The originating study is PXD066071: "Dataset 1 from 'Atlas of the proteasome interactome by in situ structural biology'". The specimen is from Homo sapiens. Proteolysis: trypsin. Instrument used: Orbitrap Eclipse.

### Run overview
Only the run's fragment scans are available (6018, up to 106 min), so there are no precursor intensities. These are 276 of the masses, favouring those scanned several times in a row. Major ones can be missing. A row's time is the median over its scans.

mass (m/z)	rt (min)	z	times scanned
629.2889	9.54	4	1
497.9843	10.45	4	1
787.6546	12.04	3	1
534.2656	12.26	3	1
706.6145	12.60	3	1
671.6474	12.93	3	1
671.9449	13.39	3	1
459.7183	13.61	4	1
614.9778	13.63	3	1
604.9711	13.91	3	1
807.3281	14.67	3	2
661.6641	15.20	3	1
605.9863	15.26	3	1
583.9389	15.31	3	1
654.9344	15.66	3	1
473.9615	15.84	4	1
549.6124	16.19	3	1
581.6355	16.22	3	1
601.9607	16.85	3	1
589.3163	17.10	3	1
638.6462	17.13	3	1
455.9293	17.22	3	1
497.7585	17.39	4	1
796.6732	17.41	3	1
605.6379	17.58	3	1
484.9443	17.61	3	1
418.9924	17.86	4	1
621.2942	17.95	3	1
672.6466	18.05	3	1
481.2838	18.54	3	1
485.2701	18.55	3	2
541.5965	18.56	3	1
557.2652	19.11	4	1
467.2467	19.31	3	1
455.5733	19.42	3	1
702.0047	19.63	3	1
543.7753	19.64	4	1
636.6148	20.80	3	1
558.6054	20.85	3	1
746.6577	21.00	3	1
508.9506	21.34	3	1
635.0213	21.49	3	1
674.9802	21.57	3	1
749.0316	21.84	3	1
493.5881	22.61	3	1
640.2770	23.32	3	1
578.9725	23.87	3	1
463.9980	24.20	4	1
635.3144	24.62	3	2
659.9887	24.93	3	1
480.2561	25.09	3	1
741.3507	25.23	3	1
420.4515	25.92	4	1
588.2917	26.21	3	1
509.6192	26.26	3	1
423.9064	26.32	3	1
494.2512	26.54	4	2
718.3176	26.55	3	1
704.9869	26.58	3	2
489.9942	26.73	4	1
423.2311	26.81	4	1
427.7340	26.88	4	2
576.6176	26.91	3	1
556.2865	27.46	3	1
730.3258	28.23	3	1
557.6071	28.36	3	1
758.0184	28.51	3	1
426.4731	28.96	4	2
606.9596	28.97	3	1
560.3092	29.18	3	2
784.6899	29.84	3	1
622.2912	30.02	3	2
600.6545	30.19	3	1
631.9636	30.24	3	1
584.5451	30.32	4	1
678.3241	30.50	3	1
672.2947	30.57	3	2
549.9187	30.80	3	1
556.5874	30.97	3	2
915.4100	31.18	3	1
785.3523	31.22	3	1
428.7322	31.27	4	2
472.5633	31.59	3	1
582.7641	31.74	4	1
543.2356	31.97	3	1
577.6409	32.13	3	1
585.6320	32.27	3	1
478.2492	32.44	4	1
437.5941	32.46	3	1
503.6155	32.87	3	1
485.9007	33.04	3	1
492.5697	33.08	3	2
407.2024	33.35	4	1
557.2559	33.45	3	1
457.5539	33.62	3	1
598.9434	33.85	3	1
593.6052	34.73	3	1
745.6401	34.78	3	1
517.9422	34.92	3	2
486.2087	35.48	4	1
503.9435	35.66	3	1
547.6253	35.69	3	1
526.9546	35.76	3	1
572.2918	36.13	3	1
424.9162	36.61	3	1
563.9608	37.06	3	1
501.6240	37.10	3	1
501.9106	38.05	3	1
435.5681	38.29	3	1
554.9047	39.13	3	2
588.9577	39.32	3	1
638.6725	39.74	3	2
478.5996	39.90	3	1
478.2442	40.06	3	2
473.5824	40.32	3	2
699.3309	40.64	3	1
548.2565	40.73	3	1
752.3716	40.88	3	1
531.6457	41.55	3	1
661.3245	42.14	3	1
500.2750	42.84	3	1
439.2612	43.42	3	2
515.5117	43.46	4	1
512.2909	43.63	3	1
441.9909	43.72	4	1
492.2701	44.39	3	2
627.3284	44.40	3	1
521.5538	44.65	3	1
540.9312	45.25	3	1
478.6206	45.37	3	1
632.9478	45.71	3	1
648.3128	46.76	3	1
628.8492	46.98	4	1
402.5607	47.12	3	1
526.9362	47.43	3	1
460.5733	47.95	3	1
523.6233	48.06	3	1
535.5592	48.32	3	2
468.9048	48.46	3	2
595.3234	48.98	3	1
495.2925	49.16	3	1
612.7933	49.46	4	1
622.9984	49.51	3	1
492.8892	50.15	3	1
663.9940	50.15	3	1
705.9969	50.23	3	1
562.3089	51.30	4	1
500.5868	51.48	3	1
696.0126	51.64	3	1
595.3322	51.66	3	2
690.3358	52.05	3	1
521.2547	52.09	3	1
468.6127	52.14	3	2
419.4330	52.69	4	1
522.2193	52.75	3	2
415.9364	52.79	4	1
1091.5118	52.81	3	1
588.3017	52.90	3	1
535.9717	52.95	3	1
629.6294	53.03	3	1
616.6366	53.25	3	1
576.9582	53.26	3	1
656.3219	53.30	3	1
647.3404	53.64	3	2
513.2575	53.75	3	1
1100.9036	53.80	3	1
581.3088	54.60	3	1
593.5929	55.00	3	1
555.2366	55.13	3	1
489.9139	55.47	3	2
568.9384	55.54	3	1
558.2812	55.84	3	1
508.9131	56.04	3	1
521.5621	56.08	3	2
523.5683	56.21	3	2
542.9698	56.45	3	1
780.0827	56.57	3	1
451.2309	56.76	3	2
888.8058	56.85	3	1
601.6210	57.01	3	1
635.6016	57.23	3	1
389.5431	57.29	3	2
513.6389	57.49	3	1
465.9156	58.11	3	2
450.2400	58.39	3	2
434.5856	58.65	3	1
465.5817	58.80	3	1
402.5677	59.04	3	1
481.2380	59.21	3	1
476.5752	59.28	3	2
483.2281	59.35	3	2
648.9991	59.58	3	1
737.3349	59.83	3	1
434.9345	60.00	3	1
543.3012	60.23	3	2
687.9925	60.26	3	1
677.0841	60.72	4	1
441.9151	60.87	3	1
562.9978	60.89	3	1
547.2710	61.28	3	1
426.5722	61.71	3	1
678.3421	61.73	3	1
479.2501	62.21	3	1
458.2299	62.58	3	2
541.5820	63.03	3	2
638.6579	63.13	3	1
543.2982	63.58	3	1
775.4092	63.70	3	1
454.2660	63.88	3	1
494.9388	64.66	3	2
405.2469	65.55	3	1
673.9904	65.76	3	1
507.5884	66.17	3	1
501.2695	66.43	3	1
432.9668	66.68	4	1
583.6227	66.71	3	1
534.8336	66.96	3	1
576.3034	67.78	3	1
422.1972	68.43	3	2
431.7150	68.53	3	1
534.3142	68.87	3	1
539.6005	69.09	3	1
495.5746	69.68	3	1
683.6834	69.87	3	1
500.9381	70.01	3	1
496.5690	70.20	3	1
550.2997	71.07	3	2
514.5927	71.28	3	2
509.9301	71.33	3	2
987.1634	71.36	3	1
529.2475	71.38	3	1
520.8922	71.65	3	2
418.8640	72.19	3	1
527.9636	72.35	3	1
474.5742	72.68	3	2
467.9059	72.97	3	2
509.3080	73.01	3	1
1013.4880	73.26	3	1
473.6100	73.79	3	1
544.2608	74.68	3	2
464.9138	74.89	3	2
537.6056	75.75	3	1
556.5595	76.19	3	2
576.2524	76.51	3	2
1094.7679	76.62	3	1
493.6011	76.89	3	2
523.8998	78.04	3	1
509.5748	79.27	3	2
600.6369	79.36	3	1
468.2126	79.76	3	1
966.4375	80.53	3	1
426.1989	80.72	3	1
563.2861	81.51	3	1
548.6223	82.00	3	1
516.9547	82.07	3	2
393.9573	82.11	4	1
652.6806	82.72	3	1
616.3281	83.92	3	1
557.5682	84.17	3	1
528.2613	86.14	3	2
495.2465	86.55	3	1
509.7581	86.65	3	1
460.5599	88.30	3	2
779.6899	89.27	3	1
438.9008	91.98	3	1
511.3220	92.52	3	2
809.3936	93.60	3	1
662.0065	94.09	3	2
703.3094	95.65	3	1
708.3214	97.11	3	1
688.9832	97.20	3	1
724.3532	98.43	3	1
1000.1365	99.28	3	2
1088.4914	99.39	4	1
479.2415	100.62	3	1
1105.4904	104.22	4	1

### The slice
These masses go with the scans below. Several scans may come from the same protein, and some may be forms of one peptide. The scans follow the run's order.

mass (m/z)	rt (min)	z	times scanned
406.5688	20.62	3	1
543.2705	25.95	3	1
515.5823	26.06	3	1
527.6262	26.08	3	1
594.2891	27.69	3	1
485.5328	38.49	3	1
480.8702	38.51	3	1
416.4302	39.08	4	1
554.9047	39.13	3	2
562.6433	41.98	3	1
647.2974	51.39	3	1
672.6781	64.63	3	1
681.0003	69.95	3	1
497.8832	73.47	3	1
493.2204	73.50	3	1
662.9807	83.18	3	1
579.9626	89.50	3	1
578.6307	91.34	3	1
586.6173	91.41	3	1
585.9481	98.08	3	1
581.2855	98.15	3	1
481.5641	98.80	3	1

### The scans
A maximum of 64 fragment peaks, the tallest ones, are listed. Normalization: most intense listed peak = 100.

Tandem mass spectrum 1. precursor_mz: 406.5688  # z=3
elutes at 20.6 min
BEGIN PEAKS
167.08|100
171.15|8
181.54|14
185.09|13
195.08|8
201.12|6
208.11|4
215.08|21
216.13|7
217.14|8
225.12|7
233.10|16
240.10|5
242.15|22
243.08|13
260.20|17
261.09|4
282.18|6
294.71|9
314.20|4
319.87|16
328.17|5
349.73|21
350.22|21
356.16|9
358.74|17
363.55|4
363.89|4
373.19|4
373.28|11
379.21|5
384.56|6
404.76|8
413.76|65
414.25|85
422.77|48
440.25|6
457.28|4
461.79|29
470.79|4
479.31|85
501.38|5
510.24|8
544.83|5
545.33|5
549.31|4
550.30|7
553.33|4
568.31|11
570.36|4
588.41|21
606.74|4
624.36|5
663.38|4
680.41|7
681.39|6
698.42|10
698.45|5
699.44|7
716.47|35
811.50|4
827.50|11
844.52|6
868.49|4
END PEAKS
Putative IDs:
  EMLQQSKILK (prob. 99%)
Protein: Heat shock protein HSP 90-beta (HSP90AB1, P08238) (or a close relative)
Ion assignments: y2 (260.20) | y3 (373.28) | y4 (501.38) | y5 (588.41) | y5²⁺ (294.71) | y6 (716.47) | y6²⁺ (358.74) | y7 (844.52) | y7²⁺ (422.77) | y7³⁺ (282.18) | y8²⁺ (479.31) | y8³⁺ (319.87) | y9²⁺ (544.83) | y9³⁺ (363.55) | b2 (261.09) | y6-H2O (698.45) | y6-NH3 (699.44) | y6-H2O²⁺ (349.73) | y6-NH3²⁺ (350.22) | y7-NH3 (827.50) | y7-H2O²⁺ (413.76) | y7-NH3²⁺ (414.25) | y8-NH3²⁺ (470.79) | b2-H2O (243.08) | b3-H2O (356.16) | a2 (233.10) | int. SK (216.13) | int. LQ (242.15) | int. MLQ (373.19) | int. QSKI (457.28) | y9³⁺ 13C (363.89) | y9²⁺ 13C (545.33)

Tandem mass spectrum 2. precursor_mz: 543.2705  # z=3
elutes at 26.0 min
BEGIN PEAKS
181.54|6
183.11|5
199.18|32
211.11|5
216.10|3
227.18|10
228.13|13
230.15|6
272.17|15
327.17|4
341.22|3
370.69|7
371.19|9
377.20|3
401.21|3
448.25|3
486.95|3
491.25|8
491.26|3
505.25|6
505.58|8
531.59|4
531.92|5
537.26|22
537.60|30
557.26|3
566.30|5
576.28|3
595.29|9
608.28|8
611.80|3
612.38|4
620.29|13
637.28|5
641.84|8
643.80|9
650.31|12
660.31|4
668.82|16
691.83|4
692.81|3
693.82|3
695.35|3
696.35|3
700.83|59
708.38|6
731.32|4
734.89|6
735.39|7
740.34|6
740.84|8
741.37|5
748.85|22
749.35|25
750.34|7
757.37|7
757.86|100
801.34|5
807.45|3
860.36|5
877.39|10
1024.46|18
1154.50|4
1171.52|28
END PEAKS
Putative IDs:
  INTKFFQEENTEK (prob. 99%)
Protein: 26S proteasome non-ATPase regulatory subunit 12 (PSMD12, O00232)
Ion assignments: y3 (377.20) | y4 (491.25) | y5 (620.29) | y7 (877.39) | y8 (1024.46) | y9 (1171.52) | y10²⁺ (650.31) | y12²⁺ (757.86) | b2 (228.13) | y6-H2O (731.32) | y7-NH3 (860.36) | y9-NH3 (1154.50) | y11-H2O²⁺ (691.83) | y12-H2O²⁺ (748.85) | y12-NH3²⁺ (749.35) | b2-NH3 (211.11) | parent-H2O³⁺ (537.26) | parent-NH3³⁺ (537.60) | int. NT (216.10) | int. TK (230.15) | int. NTKF (491.26)

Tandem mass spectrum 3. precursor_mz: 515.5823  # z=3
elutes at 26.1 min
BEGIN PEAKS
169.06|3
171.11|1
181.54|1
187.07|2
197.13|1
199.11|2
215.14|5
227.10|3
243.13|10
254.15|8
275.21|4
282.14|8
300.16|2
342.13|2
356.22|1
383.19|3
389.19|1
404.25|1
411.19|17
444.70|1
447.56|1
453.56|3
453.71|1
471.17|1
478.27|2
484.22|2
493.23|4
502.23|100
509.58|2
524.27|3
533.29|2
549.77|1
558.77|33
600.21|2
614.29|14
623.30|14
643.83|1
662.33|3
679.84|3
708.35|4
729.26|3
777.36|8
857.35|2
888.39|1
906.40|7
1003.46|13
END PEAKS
Putative IDs:
  EGLELPEDEEEKK (prob. 99%)
Protein: Heat shock protein HSP 90-beta (HSP90AB1, P08238) (or a close relative)
Ion assignments: y2 (275.21) | y3 (404.25) | y4 (533.29) | y5 (662.33) | y6 (777.36) | y6²⁺ (389.19) | y7 (906.40) | y7²⁺ (453.71) | y8 (1003.46) | y8²⁺ (502.23) | y9²⁺ (558.77) | y10²⁺ (623.30) | y11²⁺ (679.84) | y11³⁺ (453.56) | y12²⁺ (708.35) | b2 (187.07) | b3 (300.16) | y7-H2O (888.39) | y7-H2O²⁺ (444.70) | y8-H2O²⁺ (493.23) | y9-H2O²⁺ (549.77) | y10-H2O²⁺ (614.29) | b2-H2O (169.06) | b3-H2O (282.14) | b4-H2O (411.19) | b5-H2O (524.27) | parent-H2O³⁺ (509.58) | int. GL (171.11) | int. PE-CO (199.11) | int. LE-CO (215.14) | int. PE (227.10) | int. LE (243.13) | int. PED (342.13) | int. LEL (356.22) | int. PEDE (471.17) | int. PEDEE (600.21) | int. PEDEEE (729.26)

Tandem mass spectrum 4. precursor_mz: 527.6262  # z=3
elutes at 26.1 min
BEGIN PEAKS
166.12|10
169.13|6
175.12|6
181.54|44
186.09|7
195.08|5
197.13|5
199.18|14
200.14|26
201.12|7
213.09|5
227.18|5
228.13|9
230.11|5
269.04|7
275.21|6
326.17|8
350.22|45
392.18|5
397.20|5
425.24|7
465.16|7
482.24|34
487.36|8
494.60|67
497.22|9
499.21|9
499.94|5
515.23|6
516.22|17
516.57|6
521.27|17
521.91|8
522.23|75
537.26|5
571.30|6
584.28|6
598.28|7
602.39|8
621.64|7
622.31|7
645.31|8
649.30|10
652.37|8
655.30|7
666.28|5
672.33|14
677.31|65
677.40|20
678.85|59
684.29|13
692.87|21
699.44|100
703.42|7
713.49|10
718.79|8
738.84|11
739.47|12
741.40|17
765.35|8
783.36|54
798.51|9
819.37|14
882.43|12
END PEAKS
Putative IDs:
  VPGGTGEGQVPDLVKK (prob. 99%)
Protein: Glycerol-3-phosphate acyltransferase 2, mitochondrial (GPAT2, Q6NUI2)
Ion assignments: y2 (275.21) | y4 (487.36) | y5 (602.39) | y6 (699.44) | y6²⁺ (350.22) | y7 (798.51) | y14²⁺ (692.87) | y15²⁺ (741.40) | y15³⁺ (494.60) | b2 (197.13) | b7 (598.28) | b8 (655.30) | b9 (783.36) | b10 (882.43) | b9-H2O (765.35) | a2 (169.13) | int. PDL (326.17) | int. VPDL (425.24) | int. PGGTGE (499.21)

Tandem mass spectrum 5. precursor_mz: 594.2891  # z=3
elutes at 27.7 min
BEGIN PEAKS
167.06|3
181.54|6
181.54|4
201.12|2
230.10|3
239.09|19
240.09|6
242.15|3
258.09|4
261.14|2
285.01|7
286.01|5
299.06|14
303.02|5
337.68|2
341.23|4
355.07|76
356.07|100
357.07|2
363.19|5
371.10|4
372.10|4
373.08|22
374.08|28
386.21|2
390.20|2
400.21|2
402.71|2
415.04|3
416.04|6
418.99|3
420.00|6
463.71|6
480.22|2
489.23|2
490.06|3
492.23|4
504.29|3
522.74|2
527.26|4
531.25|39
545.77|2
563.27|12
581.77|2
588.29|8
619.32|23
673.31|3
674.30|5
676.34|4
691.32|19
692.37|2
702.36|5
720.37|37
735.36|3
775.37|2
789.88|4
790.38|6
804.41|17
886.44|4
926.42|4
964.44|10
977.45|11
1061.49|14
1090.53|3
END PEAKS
Putative IDs:
  RAIYDTPC[+57.0215]IQAESEK (prob. 99%)
Protein: 26S proteasome non-ATPase regulatory subunit 12 (PSMD12, O00232)
Ion assignments: y3 (363.19) | y4 (492.23) | y5 (563.27) | y6 (691.32) | y7 (804.41) | y7²⁺ (402.71) | y8 (964.44) | y9 (1061.49) | y9²⁺ (531.25) | y10²⁺ (581.77) | b3 (341.23) | b4 (504.29) | b5 (619.32) | b6 (720.37) | b8 (977.45) | b8²⁺ (489.23) | b9 (1090.53) | b9²⁺ (545.77) | y6-H2O (673.31) | y6-NH3 (674.30) | y9-NH3²⁺ (522.74) | b6-H2O (702.36) | b7-H2O²⁺ (400.21) | b8-H2O²⁺ (480.22) | a6 (692.37) | parent-H2O³⁺ (588.29)

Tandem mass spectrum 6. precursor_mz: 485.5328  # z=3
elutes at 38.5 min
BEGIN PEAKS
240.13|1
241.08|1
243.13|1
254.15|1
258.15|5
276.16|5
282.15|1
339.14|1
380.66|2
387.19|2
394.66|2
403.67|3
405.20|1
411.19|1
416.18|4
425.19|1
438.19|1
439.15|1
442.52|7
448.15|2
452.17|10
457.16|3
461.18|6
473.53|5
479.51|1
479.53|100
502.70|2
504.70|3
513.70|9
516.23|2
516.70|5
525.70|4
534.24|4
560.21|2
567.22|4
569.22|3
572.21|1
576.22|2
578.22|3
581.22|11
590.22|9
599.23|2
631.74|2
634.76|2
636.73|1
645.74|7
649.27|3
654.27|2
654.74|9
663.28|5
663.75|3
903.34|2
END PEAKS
Compared with scan 3, the neutral mass is about 90.15 Da lighter. Moved by the same mass, divided by the ion's charge: that scan's y10²⁺ to 578.22 (y9²⁺ here), y11²⁺ to 634.76 (y10²⁺ here), y12²⁺ to 663.28 (y11²⁺ here).
Putative IDs:
  EGLELPEDEEEK + a calcium ion in place of two protons (+37.947 Da) (site open) (prob. 90%)
Protein: Heat shock protein HSP 90-beta (HSP90AB1, P08238) (or a close relative)
Ion assignments: y2 (276.16) | y3 (405.20) | y4 (534.24) | y5 (649.27) | y7²⁺ (438.19) | y9²⁺ (578.22) | y10²⁺ (634.76) | y11²⁺ (663.28) | y11³⁺ (442.52) | y2-H2O (258.15) | y3-H2O (387.19) | y4-H2O (516.23) | y9-H2O²⁺ (569.22) | y11-H2O²⁺ (654.27) | b3-H2O (282.15) | b8-H2O (903.34) | parent-H2O³⁺ (479.53)

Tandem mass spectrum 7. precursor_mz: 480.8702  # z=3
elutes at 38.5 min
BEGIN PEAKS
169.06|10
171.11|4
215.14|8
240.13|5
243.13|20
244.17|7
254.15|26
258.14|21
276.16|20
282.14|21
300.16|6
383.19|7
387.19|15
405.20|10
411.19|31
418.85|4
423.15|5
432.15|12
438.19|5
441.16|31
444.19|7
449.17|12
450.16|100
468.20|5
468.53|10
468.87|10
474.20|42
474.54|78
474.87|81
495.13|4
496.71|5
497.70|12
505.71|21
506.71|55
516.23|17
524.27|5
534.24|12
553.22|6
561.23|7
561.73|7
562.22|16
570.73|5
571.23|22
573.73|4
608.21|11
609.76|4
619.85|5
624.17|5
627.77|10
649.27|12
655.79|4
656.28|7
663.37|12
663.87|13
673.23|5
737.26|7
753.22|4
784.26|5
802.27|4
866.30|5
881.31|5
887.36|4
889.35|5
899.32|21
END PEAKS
Against scan 6, the neutral mass is about 13.99 Da lighter. The peaks in common include scan 6's y2, y3, y4 and y5. Shifted by that mass, divided by the ion's charge: scan 6's y9²⁺ to 571.23, y10²⁺ to 627.77, y11²⁺ to 656.28.
Putative IDs:
  EGLELPEDEEEK and an aluminium ion in place of three protons (+23.958 Da), position not fixed by the fragments (prob. 90%)
Protein: Heat shock protein HSP 90-beta (HSP90AB1, P08238) (or a close relative)
Ion assignments: y2 (276.16) | y3 (405.20) | y4 (534.24) | y5 (649.27) | y6 (802.27) | y7 (899.32) | y7²⁺ (450.16) | y8²⁺ (506.71) | y9²⁺ (571.23) | y10²⁺ (627.77) | y10³⁺ (418.85) | y11²⁺ (656.28) | b3 (300.16) | y2-H2O (258.14) | y3-H2O (387.19) | y4-H2O (516.23) | y6-H2O (784.26) | y7-H2O (881.31) | y7-H2O²⁺ (441.16) | y8-H2O²⁺ (497.70) | y9-H2O²⁺ (562.22) | b2-H2O (169.06) | b3-H2O (282.14) | b4-H2O (411.19) | b5-H2O (524.27) | b8-H2O (889.35) | parent-H2O³⁺ (474.87) | int. GL (171.11) | int. LE-CO (215.14) | int. LE (243.13) | int. PE[+23.9581]DE (495.13) | int. PE[+23.9581]DEE (624.17) | int. PE[+23.9581]DEEE (753.22)

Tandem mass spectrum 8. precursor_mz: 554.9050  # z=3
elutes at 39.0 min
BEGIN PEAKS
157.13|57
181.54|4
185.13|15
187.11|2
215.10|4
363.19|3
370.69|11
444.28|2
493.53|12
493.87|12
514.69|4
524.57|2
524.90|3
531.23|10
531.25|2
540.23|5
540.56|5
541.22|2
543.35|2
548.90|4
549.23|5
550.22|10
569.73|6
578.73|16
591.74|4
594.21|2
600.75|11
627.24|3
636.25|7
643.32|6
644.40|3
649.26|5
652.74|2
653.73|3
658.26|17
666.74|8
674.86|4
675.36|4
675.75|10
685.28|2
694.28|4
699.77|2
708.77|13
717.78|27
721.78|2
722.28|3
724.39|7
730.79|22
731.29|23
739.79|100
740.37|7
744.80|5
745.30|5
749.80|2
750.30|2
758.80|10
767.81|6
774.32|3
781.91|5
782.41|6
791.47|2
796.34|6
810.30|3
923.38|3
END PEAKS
Putative IDs: none found

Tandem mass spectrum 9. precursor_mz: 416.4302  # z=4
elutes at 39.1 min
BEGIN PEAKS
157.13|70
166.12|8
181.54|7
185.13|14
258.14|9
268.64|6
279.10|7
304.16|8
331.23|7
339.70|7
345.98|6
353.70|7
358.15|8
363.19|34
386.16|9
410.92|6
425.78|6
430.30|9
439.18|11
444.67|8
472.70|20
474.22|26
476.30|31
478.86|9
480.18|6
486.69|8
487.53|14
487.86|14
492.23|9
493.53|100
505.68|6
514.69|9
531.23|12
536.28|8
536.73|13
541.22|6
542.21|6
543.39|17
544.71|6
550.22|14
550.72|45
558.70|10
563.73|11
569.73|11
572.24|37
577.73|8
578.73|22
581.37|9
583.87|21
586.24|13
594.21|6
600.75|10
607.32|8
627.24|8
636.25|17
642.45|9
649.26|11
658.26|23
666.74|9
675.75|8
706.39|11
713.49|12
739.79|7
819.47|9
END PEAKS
Putative IDs: unknown

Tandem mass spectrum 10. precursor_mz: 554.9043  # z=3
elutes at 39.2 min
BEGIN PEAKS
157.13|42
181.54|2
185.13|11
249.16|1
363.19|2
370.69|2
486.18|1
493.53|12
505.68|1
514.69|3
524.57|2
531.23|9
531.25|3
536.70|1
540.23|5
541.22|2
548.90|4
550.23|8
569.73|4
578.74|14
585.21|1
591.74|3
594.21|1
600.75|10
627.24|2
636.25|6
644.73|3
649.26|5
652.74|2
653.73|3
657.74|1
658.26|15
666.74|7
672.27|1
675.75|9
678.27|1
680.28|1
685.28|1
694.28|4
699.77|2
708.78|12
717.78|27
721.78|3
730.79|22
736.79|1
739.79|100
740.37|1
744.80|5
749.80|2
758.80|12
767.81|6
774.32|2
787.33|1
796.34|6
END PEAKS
Putative IDs: none found

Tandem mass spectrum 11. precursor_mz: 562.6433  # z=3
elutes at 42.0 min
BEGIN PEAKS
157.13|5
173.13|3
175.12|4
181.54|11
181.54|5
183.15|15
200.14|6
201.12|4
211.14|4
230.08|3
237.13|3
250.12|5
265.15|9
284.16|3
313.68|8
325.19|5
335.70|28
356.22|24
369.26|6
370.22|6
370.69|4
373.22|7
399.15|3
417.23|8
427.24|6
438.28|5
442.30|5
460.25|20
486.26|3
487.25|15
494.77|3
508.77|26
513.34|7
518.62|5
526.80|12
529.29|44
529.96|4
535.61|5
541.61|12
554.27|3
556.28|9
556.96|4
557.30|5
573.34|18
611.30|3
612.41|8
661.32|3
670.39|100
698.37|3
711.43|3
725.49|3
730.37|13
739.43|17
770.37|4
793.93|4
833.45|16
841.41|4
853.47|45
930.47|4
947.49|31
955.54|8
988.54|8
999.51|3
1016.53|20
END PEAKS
Putative IDs:
  RVLC[+57.0215]PINYPLSPTR (prob. 99%)
Protein: E3 ubiquitin-protein ligase TRIM47 (TRIM47, Q96LD4)
Ion assignments: y1 (175.12) | y3 (373.22) | y4 (460.25) | y5 (573.34) | y6 (670.39) | y6²⁺ (335.70) | y7 (833.45) | y7²⁺ (417.23) | y8 (947.49) | b3 (369.26) | b4 (529.29) | b4²⁺ (265.15) | b5²⁺ (313.68) | b6 (739.43) | b6²⁺ (370.22) | b7 (853.47) | b7²⁺ (427.24) | b8 (1016.53) | b8²⁺ (508.77) | b9²⁺ (557.30) | y8-NH3 (930.47) | b8-NH3 (999.51) | a6 (711.43) | a8 (988.54) | parent-NH3³⁺ (556.96) | int. LS-CO (173.13) | int. PI-CO (183.15) | int. LS (201.12) | int. PI (211.14) | int. PIN (325.19)

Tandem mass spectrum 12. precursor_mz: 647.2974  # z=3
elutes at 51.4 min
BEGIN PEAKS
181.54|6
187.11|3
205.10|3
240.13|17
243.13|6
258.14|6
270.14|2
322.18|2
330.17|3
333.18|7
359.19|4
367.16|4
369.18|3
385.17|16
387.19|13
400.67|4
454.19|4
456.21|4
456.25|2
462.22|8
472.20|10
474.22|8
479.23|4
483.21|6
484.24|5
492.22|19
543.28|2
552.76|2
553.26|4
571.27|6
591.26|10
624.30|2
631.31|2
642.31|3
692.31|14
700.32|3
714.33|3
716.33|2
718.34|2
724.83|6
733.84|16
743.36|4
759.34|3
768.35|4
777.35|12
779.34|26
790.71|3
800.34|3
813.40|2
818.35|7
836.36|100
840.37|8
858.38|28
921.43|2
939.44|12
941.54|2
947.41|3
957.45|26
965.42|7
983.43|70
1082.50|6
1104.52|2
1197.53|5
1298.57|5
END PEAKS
Putative IDs:
  GSLESPATDVFGSTEEGEK (prob. 99%)
Protein: 26S proteasome non-ATPase regulatory subunit 12 (PSMD12, O00232)
Ion assignments: y3 (333.18) | y4 (462.22) | y5 (591.26) | y6 (692.31) | y7 (779.34) | y8 (836.36) | y9 (983.43) | y9²⁺ (492.22) | y10 (1082.50) | y11 (1197.53) | y12 (1298.57) | y14²⁺ (733.84) | y15²⁺ (777.35) | b3 (258.14) | b4 (387.19) | b5 (474.22) | b6 (571.27) | b7 (642.31) | b8 (743.36) | b9 (858.38) | b10 (957.45) | b11 (1104.52) | y8-H2O (818.35) | y9-H2O (965.42) | y9-H2O²⁺ (483.21) | y14-H2O²⁺ (724.83) | y15-H2O²⁺ (768.35) | b3-H2O (240.13) | b4-H2O (369.18) | b5-H2O (456.21) | b6-H2O (553.26) | b7-H2O (624.30) | b9-H2O (840.37) | b10-H2O (939.44) | a4 (359.19) | a6 (543.28) | int. FG (205.10) | int. LE (243.13) | int. PAT (270.14) | int. SLE (330.17) | int. ESPA (385.17) | int. PATDV (484.24) | int. PATDVF (631.31)

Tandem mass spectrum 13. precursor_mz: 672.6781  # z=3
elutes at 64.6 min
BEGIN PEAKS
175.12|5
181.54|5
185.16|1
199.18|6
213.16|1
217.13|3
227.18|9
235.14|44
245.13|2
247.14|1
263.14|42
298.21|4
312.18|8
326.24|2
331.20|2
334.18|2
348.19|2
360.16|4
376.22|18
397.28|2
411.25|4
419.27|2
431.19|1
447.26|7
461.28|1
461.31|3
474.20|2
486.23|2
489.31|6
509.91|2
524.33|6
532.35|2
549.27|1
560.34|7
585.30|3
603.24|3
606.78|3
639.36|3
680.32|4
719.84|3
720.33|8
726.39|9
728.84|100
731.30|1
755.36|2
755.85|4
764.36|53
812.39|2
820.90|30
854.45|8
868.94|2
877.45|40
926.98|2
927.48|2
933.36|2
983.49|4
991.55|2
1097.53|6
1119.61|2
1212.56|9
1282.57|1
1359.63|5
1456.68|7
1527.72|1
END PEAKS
Putative IDs:
  YVILAPFDNEQSDLVHR (prob. 99%)
Protein: 26S proteasome non-ATPase regulatory subunit 12 (PSMD12, O00232)
Ion assignments: y1 (175.12) | y2 (312.18) | y3 (411.25) | y4 (524.33) | y5 (639.36) | y6 (726.39) | y7 (854.45) | y8 (983.49) | y9 (1097.53) | y9²⁺ (549.27) | y10 (1212.56) | y10²⁺ (606.78) | y11 (1359.63) | y11²⁺ (680.32) | y12 (1456.68) | y12²⁺ (728.84) | y13 (1527.72) | y13²⁺ (764.36) | y14²⁺ (820.90) | y15²⁺ (877.45) | y15³⁺ (585.30) | y16²⁺ (926.98) | b2 (263.14) | b3 (376.22) | b4 (489.31) | b5 (560.34) | y12-H2O²⁺ (719.84) | y12-NH3²⁺ (720.33) | y13-H2O²⁺ (755.36) | y13-NH3²⁺ (755.85) | y14-NH3²⁺ (812.39) | y15-NH3²⁺ (868.94) | b2-H2O (245.13) | a2 (235.14) | a4 (461.31) | a5 (532.35) | int. VI-CO (185.16) | int. IL-CO (199.18) | int. VI (213.16) | int. IL (227.18) | int. ILA (298.21) | int. VIL (326.24) | int. PFD (360.16) | int. VILA (397.28) | int. APFD (431.19) | int. PFDN (474.20) | int. PFDNE (603.24) | int. PFDNEQ (731.30) | y16²⁺ 13C (927.48)

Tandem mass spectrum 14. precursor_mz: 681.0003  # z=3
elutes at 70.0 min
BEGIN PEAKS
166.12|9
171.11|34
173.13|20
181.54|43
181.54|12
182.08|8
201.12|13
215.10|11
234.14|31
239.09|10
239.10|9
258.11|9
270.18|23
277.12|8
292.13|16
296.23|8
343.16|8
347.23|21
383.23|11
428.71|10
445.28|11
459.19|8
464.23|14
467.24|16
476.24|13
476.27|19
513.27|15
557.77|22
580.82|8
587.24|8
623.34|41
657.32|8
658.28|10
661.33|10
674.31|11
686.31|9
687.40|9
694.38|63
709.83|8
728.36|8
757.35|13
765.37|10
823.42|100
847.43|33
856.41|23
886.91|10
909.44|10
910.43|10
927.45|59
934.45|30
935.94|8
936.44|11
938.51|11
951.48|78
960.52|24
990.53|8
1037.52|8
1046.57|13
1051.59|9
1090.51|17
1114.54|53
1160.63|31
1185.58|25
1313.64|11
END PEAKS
Putative IDs:
  GIVDQSQQAYQEAFEISK (prob. 99%)
Protein: 14-3-3 protein zeta/delta (YWHAZ, P63104)
Ion assignments: y2 (234.14) | y3 (347.23) | y4 (476.27) | y5 (623.34) | y6 (694.38) | y7 (823.42) | y8 (951.48) | y8²⁺ (476.24) | y9 (1114.54) | y9²⁺ (557.77) | y10 (1185.58) | y11 (1313.64) | y11²⁺ (657.32) | y16²⁺ (935.94) | b2 (171.11) | b3 (270.18) | b5 (513.27) | b7 (728.36) | b8 (856.41) | b9 (927.45) | b10 (1090.51) | y8-NH3 (934.45) | y8-H2O²⁺ (467.24) | b9-H2O (909.44) | b9-NH3 (910.43) | int. IS-CO (173.13) | int. IS (201.12) | int. VD (215.10) | int. QE (258.11) | int. FE (277.12) | int. YQ (292.13) | int. VDQ (343.16) | int. DQSQ (459.19) | y16²⁺ 13C (936.44)

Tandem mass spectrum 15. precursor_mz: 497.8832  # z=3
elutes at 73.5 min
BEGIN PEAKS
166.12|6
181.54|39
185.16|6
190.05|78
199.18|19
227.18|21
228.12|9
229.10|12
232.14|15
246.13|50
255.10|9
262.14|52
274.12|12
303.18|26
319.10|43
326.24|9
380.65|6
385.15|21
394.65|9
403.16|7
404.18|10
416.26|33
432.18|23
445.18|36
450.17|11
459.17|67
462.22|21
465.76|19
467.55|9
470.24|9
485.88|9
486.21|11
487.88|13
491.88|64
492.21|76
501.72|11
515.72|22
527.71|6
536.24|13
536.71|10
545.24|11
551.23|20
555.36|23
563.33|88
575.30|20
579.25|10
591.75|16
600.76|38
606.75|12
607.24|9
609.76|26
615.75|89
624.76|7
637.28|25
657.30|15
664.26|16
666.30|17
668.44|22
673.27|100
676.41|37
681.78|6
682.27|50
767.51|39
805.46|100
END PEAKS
Putative IDs:
  C[+57.0215]LELFSELAEDK plus a calcium ion in place of two protons (+37.947 Da), site not determined (prob. 90%)
Protein: Heat shock protein HSP 90-beta (HSP90AB1, P08238)
Ion assignments: y2 (262.14) | y4 (462.22) | y5 (575.30) | y9²⁺ (545.24) | y10²⁺ (609.76) | y11²⁺ (666.30) | b2 (274.12) | b3 (403.16) | y9-H2O²⁺ (536.24) | y10-H2O²⁺ (600.76) | y11-H2O²⁺ (657.30) | b3-H2O (385.15) | a2 (246.13) | parent-H2O³⁺ (491.88) | parent-NH3³⁺ (492.21)

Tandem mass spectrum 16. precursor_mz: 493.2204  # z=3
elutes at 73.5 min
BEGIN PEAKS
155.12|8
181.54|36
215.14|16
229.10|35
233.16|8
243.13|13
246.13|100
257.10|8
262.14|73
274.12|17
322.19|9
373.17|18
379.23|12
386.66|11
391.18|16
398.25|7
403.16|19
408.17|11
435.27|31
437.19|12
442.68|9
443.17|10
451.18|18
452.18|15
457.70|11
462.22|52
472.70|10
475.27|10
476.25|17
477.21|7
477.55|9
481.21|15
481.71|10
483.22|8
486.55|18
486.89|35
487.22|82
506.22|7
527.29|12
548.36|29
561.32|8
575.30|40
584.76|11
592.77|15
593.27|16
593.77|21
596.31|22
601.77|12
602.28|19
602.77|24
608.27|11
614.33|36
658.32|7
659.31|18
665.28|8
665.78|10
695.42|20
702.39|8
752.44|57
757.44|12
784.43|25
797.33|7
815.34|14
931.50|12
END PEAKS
Relative to scan 15, this peptide measures about 13.99 Da lighter. The peaks in common include scan 15's b2, b3, y2, y4 and y5. Shifted by that mass, divided by the ion's charge: that scan's y10²⁺ to 602.77, y11²⁺ to 659.31.
Putative IDs:
  C[+57.0215]LELFSELAEDK + an aluminium ion in place of three protons (+23.958 Da) (site open) (prob. 90%)
Protein: Heat shock protein HSP 90-beta (HSP90AB1, P08238)
Ion assignments: y2 (262.14) | y3 (391.18) | y4 (462.22) | y5 (575.30) | y7 (815.34) | y7²⁺ (408.17) | y8²⁺ (481.71) | y10²⁺ (602.77) | y11²⁺ (659.31) | b2 (274.12) | b3 (403.16) | y3-H2O (373.17) | y7-H2O (797.33) | y8-H2O²⁺ (472.70) | y10-H2O²⁺ (593.77) | a2 (246.13) | parent-H2O³⁺ (487.22) | int. LE-CO (215.14) | int. LE (243.13)

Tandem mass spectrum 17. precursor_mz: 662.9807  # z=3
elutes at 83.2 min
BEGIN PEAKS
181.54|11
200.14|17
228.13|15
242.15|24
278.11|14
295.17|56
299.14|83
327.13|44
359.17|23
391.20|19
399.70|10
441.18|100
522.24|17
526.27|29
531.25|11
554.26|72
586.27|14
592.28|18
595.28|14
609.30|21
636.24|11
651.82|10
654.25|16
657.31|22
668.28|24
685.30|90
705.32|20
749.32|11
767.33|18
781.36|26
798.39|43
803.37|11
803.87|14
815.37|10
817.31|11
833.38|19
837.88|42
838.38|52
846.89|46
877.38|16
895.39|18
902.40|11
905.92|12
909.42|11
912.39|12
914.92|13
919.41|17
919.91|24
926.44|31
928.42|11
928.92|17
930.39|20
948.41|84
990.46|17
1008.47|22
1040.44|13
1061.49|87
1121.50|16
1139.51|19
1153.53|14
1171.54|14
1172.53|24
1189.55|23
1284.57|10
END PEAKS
Putative IDs:
  YYNLMIQLDQHEGSYL (prob. 99%)
Protein: 26S proteasome non-ATPase regulatory subunit 12 (PSMD12, O00232)
Ion assignments: y2 (295.17) | y6 (705.32) | y7 (833.38) | y8 (948.41) | y9 (1061.49) | y9²⁺ (531.25) | y10 (1189.55) | y10²⁺ (595.28) | y11²⁺ (651.82) | b2 (327.13) | b3 (441.18) | b4 (554.26) | b5 (685.30) | b6 (798.39) | b7 (926.44) | b13²⁺ (803.37) | b14²⁺ (846.89) | b15²⁺ (928.42) | y7-H2O (815.37) | y8-H2O (930.39) | y9-H2O²⁺ (522.24) | y10-H2O (1171.54) | y10-NH3 (1172.53) | y10-H2O²⁺ (586.27) | b5-NH3 (668.28) | b6-NH3 (781.36) | b7-NH3 (909.42) | b14-H2O²⁺ (837.88) | b15-H2O²⁺ (919.41) | b15-NH3²⁺ (919.91) | a2 (299.14) | a4 (526.27) | parent-NH3³⁺ (657.31) | int. NL-CO (200.14) | int. NL (228.13) | int. IQ (242.15) | int. YN (278.11) | int. NLM (359.17) | int. YNL (391.20) | b13²⁺ 13C (803.87) | b14-H2O²⁺ 13C (838.38) | b15²⁺ 13C (928.92)

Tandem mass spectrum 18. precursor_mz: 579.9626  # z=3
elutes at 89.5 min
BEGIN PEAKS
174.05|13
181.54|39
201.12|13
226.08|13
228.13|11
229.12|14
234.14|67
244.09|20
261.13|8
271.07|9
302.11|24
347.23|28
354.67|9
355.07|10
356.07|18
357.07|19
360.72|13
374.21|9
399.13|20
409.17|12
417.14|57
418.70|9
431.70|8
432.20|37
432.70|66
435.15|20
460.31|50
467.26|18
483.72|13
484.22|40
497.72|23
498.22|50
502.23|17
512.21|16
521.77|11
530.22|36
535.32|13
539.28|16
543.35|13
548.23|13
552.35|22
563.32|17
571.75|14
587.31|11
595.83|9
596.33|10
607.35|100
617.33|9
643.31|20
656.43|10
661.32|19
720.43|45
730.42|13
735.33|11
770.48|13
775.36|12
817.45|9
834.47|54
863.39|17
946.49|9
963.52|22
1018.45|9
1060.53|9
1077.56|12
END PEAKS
Putative IDs:
  EW[+3.9949]DLLNENIM[+15.9949]LLSK (prob. 90%)
Protein: 26S proteasome non-ATPase regulatory subunit 12 (PSMD12, O00232)
Ion assignments: y2 (234.14) | y3 (347.23) | y4 (460.31) | y5 (607.35) | y6 (720.43) | y6²⁺ (360.72) | y7 (834.47) | y8 (963.52) | y9 (1077.56) | y9²⁺ (539.28) | y10²⁺ (595.83) | b3 (435.15) | b4 (548.23) | b5 (661.32) | b6 (775.36) | b8 (1018.45) | y5-CH4SO (543.35) | y6-CH4SO (656.43) | y7-CH4SO (770.48) | y7-NH3 (817.45) | y8-NH3 (946.49) | y9-NH3 (1060.53) | y10-NH3²⁺ (587.31) | b2-H2O (302.11) | b3-H2O (417.14) | b4-H2O (530.22) | b5-H2O (643.31) | int. LS (201.12) | int. NE-H2O (226.08) | int. LN (228.13) | int. DL (229.12) | int. NE (244.09) | int. IM[+15.9949] (261.13) | int. IM[+15.9949]L (374.21) | y10²⁺ 13C (596.33)

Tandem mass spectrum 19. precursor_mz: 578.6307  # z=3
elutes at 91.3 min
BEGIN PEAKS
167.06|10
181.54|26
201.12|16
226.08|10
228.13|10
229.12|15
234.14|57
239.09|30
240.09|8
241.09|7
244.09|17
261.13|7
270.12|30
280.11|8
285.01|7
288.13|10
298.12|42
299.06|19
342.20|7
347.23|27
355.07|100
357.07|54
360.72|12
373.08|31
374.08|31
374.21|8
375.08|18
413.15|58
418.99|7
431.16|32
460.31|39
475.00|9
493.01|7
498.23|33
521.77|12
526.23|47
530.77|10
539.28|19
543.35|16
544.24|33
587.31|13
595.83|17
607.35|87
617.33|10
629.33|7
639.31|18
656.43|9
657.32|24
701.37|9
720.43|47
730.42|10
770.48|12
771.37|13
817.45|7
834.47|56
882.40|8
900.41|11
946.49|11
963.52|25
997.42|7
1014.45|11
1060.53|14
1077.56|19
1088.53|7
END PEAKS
Against scan 18, this peptide measures about 4.00 Da lighter. The peaks in common include scan 18's y5, y6, y6²⁺, y7, y8, y9, y9²⁺ and y10²⁺. Moved by the same mass: that scan's b3 to 431.16, b4 to 544.24, b5 to 657.32, b6 to 771.37, b8 to 1014.45.
Putative IDs:
  EWDLLNENIM[+15.9949]LLSK (prob. 99%)
Protein: 26S proteasome non-ATPase regulatory subunit 12 (PSMD12, O00232)
Ion assignments: y2 (234.14) | y3 (347.23) | y4 (460.31) | y5 (607.35) | y6 (720.43) | y6²⁺ (360.72) | y7 (834.47) | y8 (963.52) | y9 (1077.56) | y9²⁺ (539.28) | y10²⁺ (595.83) | b3 (431.16) | b4 (544.24) | b5 (657.32) | b6 (771.37) | b7 (900.41) | b8 (1014.45) | y5-CH4SO (543.35) | y6-CH4SO (656.43) | y7-CH4SO (770.48) | y7-NH3 (817.45) | y8-NH3 (946.49) | y9-NH3 (1060.53) | y9-NH3²⁺ (530.77) | y10-NH3²⁺ (587.31) | y12-NH3²⁺ (701.37) | b2-H2O (298.12) | b3-H2O (413.15) | b4-H2O (526.23) | b5-H2O (639.31) | b7-H2O (882.40) | b8-NH3 (997.42) | a2 (288.13) | a5 (629.33) | int. LS (201.12) | int. NE-H2O (226.08) | int. LN (228.13) | int. DL (229.12) | int. NE (244.09) | int. IM[+15.9949] (261.13) | int. DLL (342.20) | int. IM[+15.9949]L (374.21)

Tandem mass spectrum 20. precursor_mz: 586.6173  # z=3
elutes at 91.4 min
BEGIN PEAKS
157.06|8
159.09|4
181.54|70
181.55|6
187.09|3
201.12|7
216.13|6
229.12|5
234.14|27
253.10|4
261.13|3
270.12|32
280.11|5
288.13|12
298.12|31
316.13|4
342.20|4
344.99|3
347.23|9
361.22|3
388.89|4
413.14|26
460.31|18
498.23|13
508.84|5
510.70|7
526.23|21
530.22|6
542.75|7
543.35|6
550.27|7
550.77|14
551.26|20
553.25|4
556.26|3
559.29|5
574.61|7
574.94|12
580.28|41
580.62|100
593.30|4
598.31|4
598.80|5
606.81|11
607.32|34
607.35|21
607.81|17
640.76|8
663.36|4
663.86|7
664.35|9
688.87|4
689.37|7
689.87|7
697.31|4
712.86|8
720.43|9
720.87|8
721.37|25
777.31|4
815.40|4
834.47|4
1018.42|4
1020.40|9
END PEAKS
Compared with scan 19, this peptide measures about 23.96 Da heavier. Recurring here: scan 19's y2, y3, y4, y5, y6 and y7. Shifted by that mass, divided by the ion's charge: that scan's y9²⁺ to 551.26, y10²⁺ to 607.81.
Putative IDs:
  EWDLLNENIM[+15.9949]LLSK + an aluminium ion in place of three protons (+23.958 Da) (site open) (prob. 90%)
Protein: 26S proteasome non-ATPase regulatory subunit 12 (PSMD12, O00232)
Ion assignments: y2 (234.14) | y3 (347.23) | y4 (460.31) | y5 (607.35) | y6 (720.43) | y7 (834.47) | y9²⁺ (551.26) | y10²⁺ (607.81) | y11²⁺ (664.35) | b2 (316.13) | y2-H2O (216.13) | y5-CH4SO (543.35) | y9-NH3²⁺ (542.75) | y10-H2O²⁺ (598.80) | y12-H2O²⁺ (712.86) | b2-H2O (298.12) | b3-H2O (413.14) | b4-H2O (526.23) | b8-H2O (1020.40) | a2 (288.13) | parent-H2O³⁺ (580.62) | int. LS (201.12) | int. DL (229.12) | int. IM[+15.9949] (261.13) | int. DLL (342.20) | immonium W (159.09)

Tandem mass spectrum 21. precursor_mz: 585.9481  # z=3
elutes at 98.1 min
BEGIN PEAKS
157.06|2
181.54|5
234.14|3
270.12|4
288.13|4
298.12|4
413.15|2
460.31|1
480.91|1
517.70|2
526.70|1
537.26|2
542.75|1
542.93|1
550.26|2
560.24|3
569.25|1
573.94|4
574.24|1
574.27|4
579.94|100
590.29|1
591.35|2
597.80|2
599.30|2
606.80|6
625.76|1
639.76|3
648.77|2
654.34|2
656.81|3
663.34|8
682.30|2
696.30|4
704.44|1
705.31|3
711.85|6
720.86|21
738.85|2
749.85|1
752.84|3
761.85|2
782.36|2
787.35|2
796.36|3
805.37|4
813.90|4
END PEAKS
Relative to scan 19, this peptide measures about 21.95 Da heavier. The peaks in common include scan 19's y2 and y4. Shifted by that mass, divided by the ion's charge: that scan's y9²⁺ to 550.26, y10²⁺ to 606.80.
Putative IDs:
  EWDLLNENIMLLSK and a calcium ion in place of two protons (+37.947 Da), position not fixed by the fragments (prob. 90%)
Protein: 26S proteasome non-ATPase regulatory subunit 12 (PSMD12, O00232)
Ion assignments: y2 (234.14) | y4 (460.31) | y5 (591.35) | y6 (704.44) | y9²⁺ (550.26) | y10²⁺ (606.80) | y11²⁺ (663.34) | y12²⁺ (720.86) | y12³⁺ (480.91) | y13²⁺ (813.90) | y13³⁺ (542.93) | y10-H2O²⁺ (597.80) | y11-H2O²⁺ (654.34) | y12-H2O²⁺ (711.85) | b2-H2O (298.12) | b3-H2O (413.15) | a2 (288.13) | parent-H2O³⁺ (579.94)

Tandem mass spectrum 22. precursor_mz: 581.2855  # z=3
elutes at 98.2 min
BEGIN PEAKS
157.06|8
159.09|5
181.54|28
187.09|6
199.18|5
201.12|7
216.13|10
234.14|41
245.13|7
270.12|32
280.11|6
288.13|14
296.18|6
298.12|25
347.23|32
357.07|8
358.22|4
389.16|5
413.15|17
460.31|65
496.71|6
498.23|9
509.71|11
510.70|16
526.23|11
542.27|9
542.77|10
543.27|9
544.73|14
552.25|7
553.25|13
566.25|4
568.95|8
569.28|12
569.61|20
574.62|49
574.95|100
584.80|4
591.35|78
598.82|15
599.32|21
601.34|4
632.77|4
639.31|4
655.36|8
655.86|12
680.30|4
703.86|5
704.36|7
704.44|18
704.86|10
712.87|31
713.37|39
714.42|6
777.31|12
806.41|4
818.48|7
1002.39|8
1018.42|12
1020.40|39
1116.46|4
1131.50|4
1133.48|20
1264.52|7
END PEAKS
Compared with scan 20, the neutral mass is about 16.00 Da lighter. Shared peaks include scan 20's y2, y3 and y4. Shifted by that mass, divided by the ion's charge: that scan's y5 to 591.35, y6 to 704.44, y7 to 818.48, y9²⁺ to 543.27.
Putative IDs:
  EWDLLNENIMLLSK and an aluminium ion in place of three protons (+23.958 Da), position not fixed by the fragments (prob. 90%)
Protein: 26S proteasome non-ATPase regulatory subunit 12 (PSMD12, O00232)
Ion assignments: y2 (234.14) | y3 (347.23) | y4 (460.31) | y5 (591.35) | y5²⁺ (296.18) | y6 (704.44) | y7 (818.48) | y9²⁺ (543.27) | y2-H2O (216.13) | y12-H2O²⁺ (704.86) | b2-H2O (298.12) | b3-H2O (413.15) | b4-H2O (526.23) | b5-H2O (639.31) | b8-H2O (1020.40) | b9-H2O (1133.48) | b10-H2O (1264.52) | a2 (288.13) | int. LS (201.12) | int. IM (245.13) | int. IML (358.22) | immonium W (159.09)

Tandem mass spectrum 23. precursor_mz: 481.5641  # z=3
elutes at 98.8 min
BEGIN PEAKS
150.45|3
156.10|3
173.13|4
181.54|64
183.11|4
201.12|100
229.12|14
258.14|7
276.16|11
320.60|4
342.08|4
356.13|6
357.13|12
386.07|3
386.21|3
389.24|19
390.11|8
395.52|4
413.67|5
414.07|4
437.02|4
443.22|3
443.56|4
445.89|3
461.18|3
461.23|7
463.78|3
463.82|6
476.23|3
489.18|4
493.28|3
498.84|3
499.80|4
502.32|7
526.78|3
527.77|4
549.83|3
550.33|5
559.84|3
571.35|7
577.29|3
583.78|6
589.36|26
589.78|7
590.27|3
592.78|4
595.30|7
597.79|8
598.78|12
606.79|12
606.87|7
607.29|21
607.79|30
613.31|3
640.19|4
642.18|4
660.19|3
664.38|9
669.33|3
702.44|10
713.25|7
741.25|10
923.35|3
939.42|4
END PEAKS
Putative IDs:
  DIC[+57.0215]NDVLSLLEK plus an aluminium ion in place of three protons (+23.958 Da), site not determined (prob. 90%)
Protein: 14-3-3 protein zeta/delta (YWHAZ, P63104)
Ion assignments: y2 (276.16) | y3 (389.24) | y4 (502.32) | y5 (589.36) | y6 (702.44) | y9²⁺ (527.77) | y10²⁺ (607.79) | y11³⁺ (443.22) | b2 (229.12) | b5 (642.18) | b6 (741.25) | y2-H2O (258.14) | y5-H2O (571.35) | y10-H2O²⁺ (598.78) | b8-H2O (923.35) | a2 (201.12) | a6 (713.25) | int. C[+57.0215]ND[+23.9581] (414.07) | y11³⁺ 13C (443.56)

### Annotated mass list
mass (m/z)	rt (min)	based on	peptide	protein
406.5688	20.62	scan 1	EMLQQSKILK	HSP90AB1 (or a close relative)
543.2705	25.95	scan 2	INTKFFQEENTEK	PSMD12
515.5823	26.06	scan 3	EGLELPEDEEEKK	HSP90AB1 (or a close relative)
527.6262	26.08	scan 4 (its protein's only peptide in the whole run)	VPGGTGEGQVPDLVKK	GPAT2 (rests on one peptide)
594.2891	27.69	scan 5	RAIYDTPC[+57.0215]IQAESEK	PSMD12
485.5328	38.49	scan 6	EGLELPEDEEEK with a calcium ion in place of two protons (+37.947 Da); the site is not settled	HSP90AB1 (or a close relative)
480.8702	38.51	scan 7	EGLELPEDEEEK with an aluminium ion in place of three protons (+23.958 Da) (unlocalised)	HSP90AB1 (or a close relative)
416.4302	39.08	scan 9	not assigned	-
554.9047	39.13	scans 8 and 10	not assigned	-
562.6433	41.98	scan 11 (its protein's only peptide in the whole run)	RVLC[+57.0215]PINYPLSPTR	TRIM47 (rests on one peptide)
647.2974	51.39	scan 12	GSLESPATDVFGSTEEGEK	PSMD12
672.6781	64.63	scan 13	YVILAPFDNEQSDLVHR	PSMD12
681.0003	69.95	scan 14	GIVDQSQQAYQEAFEISK	YWHAZ
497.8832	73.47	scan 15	C[+57.0215]LELFSELAEDK and a calcium ion in place of two protons (+37.947 Da), position not fixed by the fragments	HSP90AB1
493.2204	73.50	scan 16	C[+57.0215]LELFSELAEDK, carrying an aluminium ion in place of three protons (+23.958 Da) at an undetermined site	HSP90AB1
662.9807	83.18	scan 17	YYNLMIQLDQHEGSYL	PSMD12
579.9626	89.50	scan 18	EW[+3.9949]DLLNENIM[+15.9949]LLSK	PSMD12
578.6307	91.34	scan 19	EWDLLNENIM[+15.9949]LLSK	PSMD12
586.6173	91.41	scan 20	EWDLLNENIM[+15.9949]LLSK with an aluminium ion in place of three protons (+23.958 Da); the site is not settled	PSMD12
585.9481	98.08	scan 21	EWDLLNENIMLLSK + a calcium ion in place of two protons (+37.947 Da) (site open)	PSMD12
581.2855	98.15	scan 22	EWDLLNENIMLLSK with an aluminium ion in place of three protons (+23.958 Da); the site is not settled	PSMD12
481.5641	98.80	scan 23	DIC[+57.0215]NDVLSLLEK plus an aluminium ion in place of three protons (+23.958 Da), site not determined	YWHAZ

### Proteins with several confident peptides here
- Scans 1, 3, 6, 7, 15 and 16: 4 peptides of Heat shock protein HSP 90-beta (HSP90AB1, P08238). These scans cover residues 393-402, 412-423 and 539-551 of its 724 residues. 3 of the peptides could also come from a close relative.
- Scans 2, 5, 12, 13, 17, 18, 19, 20, 21 and 22: 6 peptides of 26S proteasome non-ATPase regulatory subunit 12 (PSMD12, O00232). These scans cover residues 79-92, 209-221, 226-241, 248-262, 273-289 and 331-349 of its 456 residues.
- Scans 14 and 23: 2 peptides of 14-3-3 protein zeta/delta (YWHAZ, P63104). These scans cover residues 92-103 and 140-157 of its 245 residues.